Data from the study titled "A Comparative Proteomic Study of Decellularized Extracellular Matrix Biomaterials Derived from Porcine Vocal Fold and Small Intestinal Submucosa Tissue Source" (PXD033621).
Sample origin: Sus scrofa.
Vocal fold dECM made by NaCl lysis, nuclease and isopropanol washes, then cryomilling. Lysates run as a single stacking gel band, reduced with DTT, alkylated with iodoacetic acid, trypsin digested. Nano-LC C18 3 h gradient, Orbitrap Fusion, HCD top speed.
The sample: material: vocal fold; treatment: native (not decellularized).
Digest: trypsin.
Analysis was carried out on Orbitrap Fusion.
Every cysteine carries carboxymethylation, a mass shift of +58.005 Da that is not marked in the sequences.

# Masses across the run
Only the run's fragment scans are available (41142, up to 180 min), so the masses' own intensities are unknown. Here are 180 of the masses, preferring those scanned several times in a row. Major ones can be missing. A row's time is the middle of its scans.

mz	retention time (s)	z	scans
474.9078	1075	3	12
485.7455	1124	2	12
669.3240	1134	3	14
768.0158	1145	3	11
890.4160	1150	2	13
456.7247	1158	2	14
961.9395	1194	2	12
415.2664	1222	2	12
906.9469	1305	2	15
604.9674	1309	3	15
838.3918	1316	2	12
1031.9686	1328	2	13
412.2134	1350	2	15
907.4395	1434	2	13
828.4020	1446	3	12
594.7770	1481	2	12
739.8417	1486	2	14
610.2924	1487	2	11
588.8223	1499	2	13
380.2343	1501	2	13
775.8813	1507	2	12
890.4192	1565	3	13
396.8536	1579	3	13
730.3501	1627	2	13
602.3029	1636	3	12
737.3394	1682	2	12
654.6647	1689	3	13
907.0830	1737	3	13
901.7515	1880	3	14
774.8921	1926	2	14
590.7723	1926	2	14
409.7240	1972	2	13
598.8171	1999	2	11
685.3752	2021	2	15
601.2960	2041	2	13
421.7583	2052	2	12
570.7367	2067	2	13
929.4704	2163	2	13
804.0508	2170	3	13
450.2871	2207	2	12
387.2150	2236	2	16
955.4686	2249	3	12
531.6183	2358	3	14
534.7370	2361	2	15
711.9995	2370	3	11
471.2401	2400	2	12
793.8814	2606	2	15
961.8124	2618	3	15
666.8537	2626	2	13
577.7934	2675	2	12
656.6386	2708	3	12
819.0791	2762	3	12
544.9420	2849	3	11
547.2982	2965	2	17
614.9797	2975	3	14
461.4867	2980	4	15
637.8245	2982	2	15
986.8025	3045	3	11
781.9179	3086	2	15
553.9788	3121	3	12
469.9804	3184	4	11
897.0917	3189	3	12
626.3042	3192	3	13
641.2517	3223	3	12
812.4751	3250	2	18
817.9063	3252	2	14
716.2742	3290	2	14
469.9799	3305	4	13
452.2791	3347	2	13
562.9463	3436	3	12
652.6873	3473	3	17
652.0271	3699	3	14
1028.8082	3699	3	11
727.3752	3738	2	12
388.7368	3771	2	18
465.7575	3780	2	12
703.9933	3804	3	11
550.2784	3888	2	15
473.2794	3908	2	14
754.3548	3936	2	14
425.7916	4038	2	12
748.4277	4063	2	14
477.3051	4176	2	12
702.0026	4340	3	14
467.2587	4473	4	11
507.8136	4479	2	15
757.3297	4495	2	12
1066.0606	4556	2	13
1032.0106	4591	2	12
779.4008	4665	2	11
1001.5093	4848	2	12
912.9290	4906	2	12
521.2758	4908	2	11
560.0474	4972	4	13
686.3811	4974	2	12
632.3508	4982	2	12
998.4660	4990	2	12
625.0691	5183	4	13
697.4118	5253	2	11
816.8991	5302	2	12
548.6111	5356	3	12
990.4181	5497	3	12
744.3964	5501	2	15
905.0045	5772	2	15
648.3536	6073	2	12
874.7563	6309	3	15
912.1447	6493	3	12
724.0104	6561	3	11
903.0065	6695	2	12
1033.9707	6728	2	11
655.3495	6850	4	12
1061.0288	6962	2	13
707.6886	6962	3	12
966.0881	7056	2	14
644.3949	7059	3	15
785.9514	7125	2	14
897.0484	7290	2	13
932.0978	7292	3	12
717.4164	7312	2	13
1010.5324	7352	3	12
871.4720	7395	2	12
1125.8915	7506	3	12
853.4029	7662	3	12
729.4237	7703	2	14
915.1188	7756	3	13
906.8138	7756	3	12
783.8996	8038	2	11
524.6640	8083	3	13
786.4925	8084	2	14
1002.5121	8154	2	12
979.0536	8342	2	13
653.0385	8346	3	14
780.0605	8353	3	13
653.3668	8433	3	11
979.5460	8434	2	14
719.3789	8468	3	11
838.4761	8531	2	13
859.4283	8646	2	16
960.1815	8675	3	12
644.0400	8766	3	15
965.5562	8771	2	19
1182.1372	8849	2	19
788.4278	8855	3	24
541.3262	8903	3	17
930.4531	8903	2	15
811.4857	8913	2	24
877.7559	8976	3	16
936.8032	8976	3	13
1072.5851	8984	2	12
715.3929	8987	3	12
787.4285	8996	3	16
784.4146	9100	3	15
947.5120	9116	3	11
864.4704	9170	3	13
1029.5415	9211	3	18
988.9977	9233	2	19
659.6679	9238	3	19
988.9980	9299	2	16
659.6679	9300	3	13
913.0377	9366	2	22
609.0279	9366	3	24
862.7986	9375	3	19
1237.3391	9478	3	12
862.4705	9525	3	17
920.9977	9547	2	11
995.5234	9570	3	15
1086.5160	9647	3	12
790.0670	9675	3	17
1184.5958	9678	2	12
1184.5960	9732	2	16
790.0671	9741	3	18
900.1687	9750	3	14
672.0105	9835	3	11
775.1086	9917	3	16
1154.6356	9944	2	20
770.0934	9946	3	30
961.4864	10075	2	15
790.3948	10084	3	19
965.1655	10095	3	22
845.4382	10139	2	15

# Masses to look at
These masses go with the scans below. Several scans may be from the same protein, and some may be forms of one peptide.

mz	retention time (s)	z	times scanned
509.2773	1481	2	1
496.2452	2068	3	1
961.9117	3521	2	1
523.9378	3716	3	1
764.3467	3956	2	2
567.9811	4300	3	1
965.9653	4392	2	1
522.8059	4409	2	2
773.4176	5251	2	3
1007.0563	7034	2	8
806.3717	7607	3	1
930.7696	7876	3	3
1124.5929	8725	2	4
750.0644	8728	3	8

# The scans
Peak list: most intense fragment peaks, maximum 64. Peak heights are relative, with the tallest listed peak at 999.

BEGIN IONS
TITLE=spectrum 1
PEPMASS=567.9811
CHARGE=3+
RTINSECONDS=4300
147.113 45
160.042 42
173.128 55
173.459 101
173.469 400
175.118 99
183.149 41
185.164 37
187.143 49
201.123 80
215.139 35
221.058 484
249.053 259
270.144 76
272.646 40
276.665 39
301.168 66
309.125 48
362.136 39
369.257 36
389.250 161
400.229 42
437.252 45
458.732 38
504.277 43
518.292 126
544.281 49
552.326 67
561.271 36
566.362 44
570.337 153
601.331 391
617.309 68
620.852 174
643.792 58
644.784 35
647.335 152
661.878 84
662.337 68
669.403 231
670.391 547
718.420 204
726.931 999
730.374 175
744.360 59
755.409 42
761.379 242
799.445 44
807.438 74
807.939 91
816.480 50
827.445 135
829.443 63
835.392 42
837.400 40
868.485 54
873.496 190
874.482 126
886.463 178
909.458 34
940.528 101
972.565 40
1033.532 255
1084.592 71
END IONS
Interpretation: RALQTVFGVEPDLTR
P(correct): 0.99
From: Cytosolic non-specific dipeptidase (CNDP2, F1SNL7)
Assignments: 601.33 [y5] | 1033.53 [y9] | 669.40 [b6] | 873.50 [b8] | 886.46 [y8] | 730.37 [y6] | 389.25 [y3] | 570.34 [b5] | 175.12 [y1] | 552.33 [b5-H2O] | 301.17 [y5++] | 829.44 [y7] | 816.48 [b7] | 437.25 [b8++] | 799.45 [b7-NH3] | 504.28 [y4] | 755.41 [b14-H2O++] | 400.23 [b7-NH3++] | 972.57 [b9] | 276.67 [b5-H2O++]

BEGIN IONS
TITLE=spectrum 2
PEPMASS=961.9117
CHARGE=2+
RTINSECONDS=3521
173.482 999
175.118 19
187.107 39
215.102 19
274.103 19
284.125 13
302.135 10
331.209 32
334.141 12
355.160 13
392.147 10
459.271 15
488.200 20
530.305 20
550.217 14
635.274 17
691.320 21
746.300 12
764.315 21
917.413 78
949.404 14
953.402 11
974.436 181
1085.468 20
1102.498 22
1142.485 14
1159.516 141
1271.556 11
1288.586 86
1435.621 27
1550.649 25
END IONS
Interpretation: DVSADFEGQGPECAQGVR
P(correct): 0.99
From: Dipeptidyl peptidase 2 (DPP7, A0A286ZJD8)
Assignments: 974.44 [y9] | 1159.52 [y11] | 917.41 [y8] | 187.11 [a2] | 331.21 [y3] | 1435.62 [y13] | 1550.65 [y14] | 1102.50 [y10] | 691.32 [y6] | 764.32 [b7] | 530.31 [y5] | 1085.47 [b11-H2O] | 488.20 [b5] | 215.10 [b2] | 175.12 [y1] | 274.10 [int SAD] | 635.27 [b6] | 459.27 [y4] | 949.40 [b9] | 1142.49 [y11-NH3] | 284.13 [b3-H2O] | 355.16 [b4-H2O] | 334.14 [int ADF] | 746.30 [b7-H2O] | 953.40 [prec-NH3++] | 302.14 [b3] | 392.15 [int DFE]

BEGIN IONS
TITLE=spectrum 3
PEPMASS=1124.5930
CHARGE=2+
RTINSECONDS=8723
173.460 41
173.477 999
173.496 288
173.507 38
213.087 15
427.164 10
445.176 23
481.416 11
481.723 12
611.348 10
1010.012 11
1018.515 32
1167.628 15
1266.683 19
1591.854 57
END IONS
Interpretation: LVPDMTPEVVSEQVISYLTK
P(correct): 0.90
From: Cytosolic non-specific dipeptidase (CNDP2, F1SNL7)
Assignments: 1591.85 [y14] | 1018.52 [y18++] | 1266.68 [y11] | 1167.63 [y10] | 1010.01 [y18-NH3++] | 611.35 [y5]

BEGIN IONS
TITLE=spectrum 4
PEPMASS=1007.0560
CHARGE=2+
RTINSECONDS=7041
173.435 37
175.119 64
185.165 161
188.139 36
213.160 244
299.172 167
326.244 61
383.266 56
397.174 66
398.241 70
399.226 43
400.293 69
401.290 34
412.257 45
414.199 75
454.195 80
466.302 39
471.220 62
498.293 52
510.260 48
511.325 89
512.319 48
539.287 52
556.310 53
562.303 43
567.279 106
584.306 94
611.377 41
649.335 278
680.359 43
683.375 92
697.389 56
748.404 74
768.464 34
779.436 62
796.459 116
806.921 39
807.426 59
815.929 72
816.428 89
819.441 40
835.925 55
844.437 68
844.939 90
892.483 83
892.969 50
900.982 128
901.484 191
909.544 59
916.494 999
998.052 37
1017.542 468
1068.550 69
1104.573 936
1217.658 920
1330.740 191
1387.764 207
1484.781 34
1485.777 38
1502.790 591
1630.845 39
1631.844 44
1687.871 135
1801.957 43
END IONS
Interpretation: unassigned

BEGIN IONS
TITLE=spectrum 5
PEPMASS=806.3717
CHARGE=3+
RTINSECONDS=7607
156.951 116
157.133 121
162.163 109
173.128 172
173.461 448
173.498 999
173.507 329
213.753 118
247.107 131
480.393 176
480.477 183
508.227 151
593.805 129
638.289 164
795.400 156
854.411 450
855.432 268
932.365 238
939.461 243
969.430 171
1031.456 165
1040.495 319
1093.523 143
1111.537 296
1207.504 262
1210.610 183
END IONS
Interpretation: VSCLGVTDDGMAVATGSWDSFLK
P(correct): 0.60
Close rivals: another sequence or form (confidence 0.40)
From: G protein subunit beta 1 (GNB1, A0A8W4FMS9), if the peptide is right
Assignments: 1040.50 [y9] | 1111.54 [y10] | 1207.50 [b12] | 939.46 [y8] | 1210.61 [y11] | 795.40 [y6] | 1093.52 [y10-H2O]

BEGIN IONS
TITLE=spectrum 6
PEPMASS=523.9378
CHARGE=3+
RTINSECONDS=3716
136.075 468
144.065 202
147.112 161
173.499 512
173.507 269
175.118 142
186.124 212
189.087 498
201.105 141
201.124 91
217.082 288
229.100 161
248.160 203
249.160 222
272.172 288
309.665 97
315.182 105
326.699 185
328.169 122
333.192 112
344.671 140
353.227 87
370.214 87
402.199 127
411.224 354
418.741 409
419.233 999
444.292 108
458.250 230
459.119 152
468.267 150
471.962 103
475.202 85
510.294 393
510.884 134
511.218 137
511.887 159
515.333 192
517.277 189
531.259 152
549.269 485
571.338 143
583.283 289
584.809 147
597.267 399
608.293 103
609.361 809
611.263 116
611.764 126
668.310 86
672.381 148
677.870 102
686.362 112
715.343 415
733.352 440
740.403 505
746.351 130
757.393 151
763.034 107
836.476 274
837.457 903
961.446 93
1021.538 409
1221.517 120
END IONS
Interpretation: DTGKFPSPMVVYTK
P(correct): 0.99
From: Calcium-activated chloride channel regulator 1 (CLCA1, Q9TUB5)
Assignments: 419.23 [y7++] | 837.46 [y7] | 609.36 [y5] | 740.40 [y6] | 189.09 [a2] | 549.27 [b5] | 136.08 [imm. Y] | 733.35 [b7] | 715.34 [b7-H2O] | 1021.54 [y9] | 510.29 [y4] | 411.22 [y3] | 217.08 [b2] | 186.12 [int GK] | 248.16 [y2] | 147.11 [y1] | 229.10 [int PM] | 531.26 [b5-H2O] | 584.81 [y10++] | 201.11 [int PM-CO] | 402.20 [b4] | 328.17 [int PMV] | 333.19 [int GKF] | 961.45 [b9]

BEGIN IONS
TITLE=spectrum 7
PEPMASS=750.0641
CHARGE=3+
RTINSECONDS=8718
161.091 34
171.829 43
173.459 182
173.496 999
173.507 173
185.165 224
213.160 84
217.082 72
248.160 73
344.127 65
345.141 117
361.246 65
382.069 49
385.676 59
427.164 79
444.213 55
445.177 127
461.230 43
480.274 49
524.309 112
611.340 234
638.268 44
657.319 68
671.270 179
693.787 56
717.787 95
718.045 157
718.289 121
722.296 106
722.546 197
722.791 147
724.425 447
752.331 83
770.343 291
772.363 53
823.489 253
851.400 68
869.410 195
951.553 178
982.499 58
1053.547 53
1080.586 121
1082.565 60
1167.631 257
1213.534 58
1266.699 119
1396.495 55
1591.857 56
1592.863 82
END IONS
The same neutral mass as scan 3, in a different charge state and at about the same time. The peaks in common include scan 3's y5, y10, y11 and y14.
Interpretation: LVPDMTPEVVSEQVISYLTK
P(correct): 0.99
From: Cytosolic non-specific dipeptidase (CNDP2, F1SNL7)
Assignments: 724.43 [y6] | 1167.63 [y10] | 823.49 [y7] | 611.34 [y5] | 185.17 [a2] | 671.27 [int PDMTPE] | 951.55 [y8] | 445.18 [int PDMT] | 1080.59 [y9] | 1266.70 [y11] | 345.14 [int SEQ] | 524.31 [y4] | 213.16 [b2] | 1592.86 [y14 M+1] | 248.16 [y2] | 657.32 [b6] | 361.25 [y3] | 344.13 [int PDM] | 982.50 [b9] | 1591.86 [y14] | 444.21 [int VSEQ]

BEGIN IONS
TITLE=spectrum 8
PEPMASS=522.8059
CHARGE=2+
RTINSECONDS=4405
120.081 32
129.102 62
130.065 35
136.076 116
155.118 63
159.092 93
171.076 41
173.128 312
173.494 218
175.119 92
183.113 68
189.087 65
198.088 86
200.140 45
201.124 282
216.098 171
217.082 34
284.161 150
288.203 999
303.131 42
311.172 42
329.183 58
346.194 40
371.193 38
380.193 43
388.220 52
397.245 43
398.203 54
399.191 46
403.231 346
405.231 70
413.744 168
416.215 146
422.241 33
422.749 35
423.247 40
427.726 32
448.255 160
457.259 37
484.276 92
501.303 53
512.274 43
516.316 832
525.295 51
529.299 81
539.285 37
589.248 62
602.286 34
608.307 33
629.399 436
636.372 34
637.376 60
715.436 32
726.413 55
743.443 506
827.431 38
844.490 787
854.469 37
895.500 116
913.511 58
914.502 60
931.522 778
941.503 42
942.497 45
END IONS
Interpretation: ISTNILDLR
P(correct): 0.99
From: Calcium-activated chloride channel regulator 1 (CLCA1, Q9TUB5)
Assignments: 288.20 [y2] | 516.32 [y4] | 844.49 [y7] | 931.52 [y8] | 743.44 [y6] | 629.40 [y5] | 403.23 [y3] | 173.13 [a2] | 201.12 [b2] | 216.10 [int TN] | 413.74 [y7-H2O++] | 284.16 [b3-H2O] | 416.22 [b4] | 175.12 [y1] | 198.09 [int TN-H2O] | 529.30 [b5] | 183.11 [b2-H2O] | 189.09 [int ST] | 914.50 [y8-NH3] | 329.18 [int TNI] | 913.51 [y8-H2O] | 726.41 [y6-NH3] | 398.20 [b4-H2O] | 501.30 [a5] | 388.22 [a4] | 399.19 [b4-NH3] | 512.27 [b5-NH3] | 311.17 [int TNI-H2O] | 303.13 [int STN] | 171.08 [int ST-H2O] | 457.26 [y8-H2O++] | 422.75 [y7++]

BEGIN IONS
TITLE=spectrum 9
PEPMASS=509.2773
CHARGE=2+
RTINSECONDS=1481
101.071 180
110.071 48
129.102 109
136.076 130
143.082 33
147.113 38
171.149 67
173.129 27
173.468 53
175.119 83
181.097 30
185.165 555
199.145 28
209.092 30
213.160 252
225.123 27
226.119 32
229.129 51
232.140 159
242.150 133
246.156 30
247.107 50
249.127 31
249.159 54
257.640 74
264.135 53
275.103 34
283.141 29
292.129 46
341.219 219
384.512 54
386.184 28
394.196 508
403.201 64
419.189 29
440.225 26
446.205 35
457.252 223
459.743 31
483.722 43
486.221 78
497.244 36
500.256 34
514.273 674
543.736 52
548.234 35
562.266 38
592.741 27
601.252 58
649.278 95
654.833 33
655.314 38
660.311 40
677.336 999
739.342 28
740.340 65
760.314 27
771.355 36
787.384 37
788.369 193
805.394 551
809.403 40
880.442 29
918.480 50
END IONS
Interpretation: VLQYGPQGR
P(correct): 0.99
From: Calcium-activated chloride channel regulator 1 (CLCA1, Q9TUB5)
Assignments: 677.34 [y6] | 514.27 [y5] | 185.17 [a2] | 805.39 [y7] | 213.16 [b2] | 457.25 [y4] | 341.22 [b3] | 788.37 [y7-NH3] | 101.07 [imm. Q] | 232.14 [y2] | 242.15 [int LQ] | 136.08 [imm. Y] | 175.12 [y1] | 257.64 [y5++] | 403.20 [y7++] | 264.14 [int QY-CO] | 229.13 [y4++] | 918.48 [y8] | 292.13 [int QY] | 660.31 [y6-NH3] | 497.24 [y5-NH3] | 446.21 [int QYGP] | 226.12 [int PQ] | 459.74 [y8++] | 249.13 [y5-NH3++] | 283.14 [int GPQ] | 440.23 [y4-NH3]

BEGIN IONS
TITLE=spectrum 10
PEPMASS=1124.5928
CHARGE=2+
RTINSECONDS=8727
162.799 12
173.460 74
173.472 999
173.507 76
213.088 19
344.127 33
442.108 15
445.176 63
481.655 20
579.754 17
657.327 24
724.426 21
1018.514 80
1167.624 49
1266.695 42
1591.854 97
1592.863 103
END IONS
The same precursor as scan 3 and at about the same time. The peaks in common include scan 3's y10, y11, y14 and y18++.
Interpretation: LVPDMTPEVVSEQVISYLTK
P(correct): 0.90
From: Cytosolic non-specific dipeptidase (CNDP2, F1SNL7)
Assignments: 1592.86 [y14 M+1] | 1591.85 [y14] | 1018.51 [y18++] | 1167.62 [y10] | 1266.70 [y11] | 657.33 [b6] | 724.43 [y6]

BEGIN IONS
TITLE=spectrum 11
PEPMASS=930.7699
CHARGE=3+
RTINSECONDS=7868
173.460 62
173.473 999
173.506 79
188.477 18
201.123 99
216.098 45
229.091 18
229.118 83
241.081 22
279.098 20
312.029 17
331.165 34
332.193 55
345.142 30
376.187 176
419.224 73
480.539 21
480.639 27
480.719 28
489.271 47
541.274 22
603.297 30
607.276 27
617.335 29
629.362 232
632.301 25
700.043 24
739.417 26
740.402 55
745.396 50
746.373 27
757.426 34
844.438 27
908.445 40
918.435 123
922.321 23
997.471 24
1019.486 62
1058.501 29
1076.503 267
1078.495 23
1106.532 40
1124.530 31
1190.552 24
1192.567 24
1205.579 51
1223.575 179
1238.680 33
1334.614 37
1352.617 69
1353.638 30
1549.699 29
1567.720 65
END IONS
Interpretation: DLFLQGAYDTVSQEFGTCQPLSGQK
P(correct): 0.99
From: Dipeptidyl peptidase 2 (DPP7, A0A286ZJD8)
Assignments: 1076.50 [y10] | 629.36 [y6] | 376.19 [b3] | 918.44 [y8] | 201.12 [a2] | 229.12 [b2] | 419.22 [y4] | 1352.62 [y12] | 1567.72 [b14] | 1019.49 [y9] | 332.19 [y3] | 1205.58 [b11-H2O] | 489.27 [b4] | 216.10 [int SQ] | 908.45 [b8] | 1334.61 [y12-H2O] | 757.43 [y7] | 1124.53 [b10] | 345.14 [int SQE] | 1058.50 [y10-H2O] | 617.34 [b5] | 739.42 [y7-H2O] | 279.10 [int YD]

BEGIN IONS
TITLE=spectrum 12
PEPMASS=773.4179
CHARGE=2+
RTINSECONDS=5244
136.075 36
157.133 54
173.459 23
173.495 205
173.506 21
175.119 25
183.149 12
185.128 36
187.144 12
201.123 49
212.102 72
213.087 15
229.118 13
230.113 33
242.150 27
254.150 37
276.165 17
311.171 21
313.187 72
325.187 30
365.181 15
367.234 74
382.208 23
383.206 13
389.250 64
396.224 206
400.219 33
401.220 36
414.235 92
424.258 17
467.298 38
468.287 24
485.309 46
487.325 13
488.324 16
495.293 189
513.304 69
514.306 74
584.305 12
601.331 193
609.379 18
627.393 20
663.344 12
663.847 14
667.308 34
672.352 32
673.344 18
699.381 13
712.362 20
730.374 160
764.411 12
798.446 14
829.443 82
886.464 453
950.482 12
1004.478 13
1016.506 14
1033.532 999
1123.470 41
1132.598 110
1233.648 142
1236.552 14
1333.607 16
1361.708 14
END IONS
Compared with scan 1, the neutral mass is about 156.10 Da lighter. Shared peaks include that scan's y1, y3, y5, y6, y7, y8 and y9. Shifted by that mass: that scan's b5 to 414.24 (b4 here), b6 to 513.30 (b5 here).
Interpretation: ALQTVFGVEPDLTR
P(correct): 0.99
From: Cytosolic non-specific dipeptidase (CNDP2, F1SNL7)
Assignments: 1033.53 [y9] | 886.46 [y8] | 396.22 [b4-H2O] | 601.33 [y5] | 495.29 [b5-H2O] | 730.37 [y6] | 1233.65 [y11] | 1132.60 [y10] | 414.24 [b4] | 829.44 [y7] | 313.19 [b3] | 212.10 [int QT-H2O] | 513.30 [b5] | 389.25 [y3] | 157.13 [a2] | 201.12 [int TV] | 485.31 [a5] | 185.13 [b2] | 230.11 [int QT] | 672.35 [y12-H2O++] | 242.15 [int LQ] | 175.12 [y1] | 712.36 [y6-H2O] | 276.17 [y2] | 213.09 [int PD] | 1361.71 [y12] | 1016.51 [y9-NH3] | 798.45 [b8-H2O] | 699.38 [b7-H2O] | 229.12 [int VE] | 584.31 [y5-NH3] | 764.41 [prec-H2O++]

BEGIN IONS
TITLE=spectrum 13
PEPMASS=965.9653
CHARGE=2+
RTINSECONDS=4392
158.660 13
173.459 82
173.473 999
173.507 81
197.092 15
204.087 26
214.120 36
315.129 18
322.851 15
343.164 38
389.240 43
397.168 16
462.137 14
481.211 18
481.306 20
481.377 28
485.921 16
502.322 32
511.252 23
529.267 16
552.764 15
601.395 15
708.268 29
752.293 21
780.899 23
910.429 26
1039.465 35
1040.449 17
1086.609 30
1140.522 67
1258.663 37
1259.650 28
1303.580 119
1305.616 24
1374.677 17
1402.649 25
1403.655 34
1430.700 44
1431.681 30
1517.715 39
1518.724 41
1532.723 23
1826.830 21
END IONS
Interpretation: VNEASGDGDGEDAIVILEK
P(correct): 0.90
From: m7GpppX diphosphatase (DCPS, Q8MIZ3)
Assignments: 1430.70 [y14] | 389.24 [y3] | 1518.72 [y15 M+1] | 1517.72 [y15] | 343.16 [b3] | 1258.66 [y12] | 214.12 [b2] | 502.32 [y4] | 1086.61 [y10] | 397.17 [b4-NH3] | 601.40 [y5] | 197.09 [b2-NH3]

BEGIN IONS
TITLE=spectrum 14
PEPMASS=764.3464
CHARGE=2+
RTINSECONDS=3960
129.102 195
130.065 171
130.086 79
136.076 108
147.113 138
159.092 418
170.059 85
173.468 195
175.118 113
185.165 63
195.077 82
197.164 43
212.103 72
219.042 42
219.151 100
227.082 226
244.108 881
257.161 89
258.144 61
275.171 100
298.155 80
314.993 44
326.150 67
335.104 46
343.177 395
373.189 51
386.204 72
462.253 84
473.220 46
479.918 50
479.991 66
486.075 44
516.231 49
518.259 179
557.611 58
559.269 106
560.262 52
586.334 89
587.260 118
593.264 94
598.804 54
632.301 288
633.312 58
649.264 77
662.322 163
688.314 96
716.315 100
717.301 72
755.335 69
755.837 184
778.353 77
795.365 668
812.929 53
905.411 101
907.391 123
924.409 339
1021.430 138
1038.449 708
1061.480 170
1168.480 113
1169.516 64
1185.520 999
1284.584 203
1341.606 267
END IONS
Interpretation: WGVFNEYNNEQK
P(correct): 0.99
From: Calcium-activated chloride channel regulator 1 (CLCA1, Q9TUB5)
Assignments: 1185.52 [y9] | 244.11 [b2] | 1038.45 [y8] | 795.37 [y6] | 159.09 [imm. W] | 343.18 [b3] | 924.41 [y7] | 632.30 [y5] | 1341.61 [y11] | 1284.58 [y10] | 129.10 [y1-H2O] | 755.84 [prec-NH3++] | 518.26 [y4] | 1021.43 [y8-NH3] | 147.11 [y1] | 587.26 [b5-NH3] | 136.08 [imm. Y] | 275.17 [y2] | 593.26 [y9++] | 257.16 [y2-H2O] | 130.09 [y1-NH3] | 386.20 [y3-H2O] | 755.34 [prec-H2O++] | 258.14 [y2-NH3]

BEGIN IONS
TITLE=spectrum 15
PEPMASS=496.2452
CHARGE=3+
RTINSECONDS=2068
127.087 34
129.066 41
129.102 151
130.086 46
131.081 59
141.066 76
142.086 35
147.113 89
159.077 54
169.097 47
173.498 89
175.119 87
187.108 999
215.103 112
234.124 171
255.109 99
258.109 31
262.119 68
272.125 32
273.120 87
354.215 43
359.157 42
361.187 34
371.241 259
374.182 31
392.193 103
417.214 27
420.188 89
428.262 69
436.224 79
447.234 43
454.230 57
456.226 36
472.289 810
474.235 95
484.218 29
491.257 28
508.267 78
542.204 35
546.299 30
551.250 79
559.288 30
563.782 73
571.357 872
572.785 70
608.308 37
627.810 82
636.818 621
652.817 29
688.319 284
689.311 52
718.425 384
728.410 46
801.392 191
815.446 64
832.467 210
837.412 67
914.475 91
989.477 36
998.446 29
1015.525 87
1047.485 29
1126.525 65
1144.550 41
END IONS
Interpretation: DVGAETLLHDCKK
P(correct): 0.99
From: Cytosolic non-specific dipeptidase (CNDP2, F1SNL7)
Assignments: 187.11 [a2] | 636.82 [y11++] | 801.39 [y6] | 129.10 [y1-H2O] | 215.10 [b2] | 392.19 [y6-H2O++] | 914.48 [y7] | 147.11 [y1] | 1015.53 [y8] | 627.81 [y11-H2O++] | 436.22 [y3] | 551.25 [y4] | 508.27 [y8++] | 563.78 [y9-H2O++] | 572.79 [y9++] | 130.09 [y1-NH3] | 359.16 [int GAET] | 608.31 [y10++] | 542.20 [int HDCK] | 272.13 [b3] | 258.11 [int GAE]

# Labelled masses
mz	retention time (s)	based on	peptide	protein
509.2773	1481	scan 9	VLQYGPQGR	CLCA1
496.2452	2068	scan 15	DVGAETLLHDCKK	CNDP2
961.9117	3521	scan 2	DVSADFEGQGPECAQGVR	DPP7
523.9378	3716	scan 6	DTGKFPSPMVVYTK	CLCA1
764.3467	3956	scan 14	WGVFNEYNNEQK	CLCA1
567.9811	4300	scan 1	RALQTVFGVEPDLTR	CNDP2
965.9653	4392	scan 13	VNEASGDGDGEDAIVILEK	DCPS
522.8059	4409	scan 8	ISTNILDLR	CLCA1
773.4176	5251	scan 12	ALQTVFGVEPDLTR	CNDP2
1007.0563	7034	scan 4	not assigned	-
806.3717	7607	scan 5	VSCLGVTDDGMAVATGSWDSFLK (uncertain)	GNB1, if the peptide is right
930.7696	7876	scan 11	DLFLQGAYDTVSQEFGTCQPLSGQK	DPP7
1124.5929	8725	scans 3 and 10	LVPDMTPEVVSEQVISYLTK	CNDP2
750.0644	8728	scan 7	LVPDMTPEVVSEQVISYLTK	CNDP2

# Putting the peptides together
- Scans 1, 3, 7, 10, 12 and 15: 4 peptides of Cytosolic non-specific dipeptidase (CNDP2, F1SNL7). These scans cover residues 290-302, 344-363 and 399-413 of its 475 residues.
- Scans 2 and 11: 2 peptides of Dipeptidyl peptidase 2 (DPP7, A0A286ZJD8). These scans cover residues 290-307 and 315-339 of its 578 residues.
- Scans 6, 8, 9 and 14: 4 peptides of Calcium-activated chloride channel regulator 1 (CLCA1, Q9TUB5). These scans cover residues 144-152, 163-174, 602-615 and 794-802 of its 917 residues.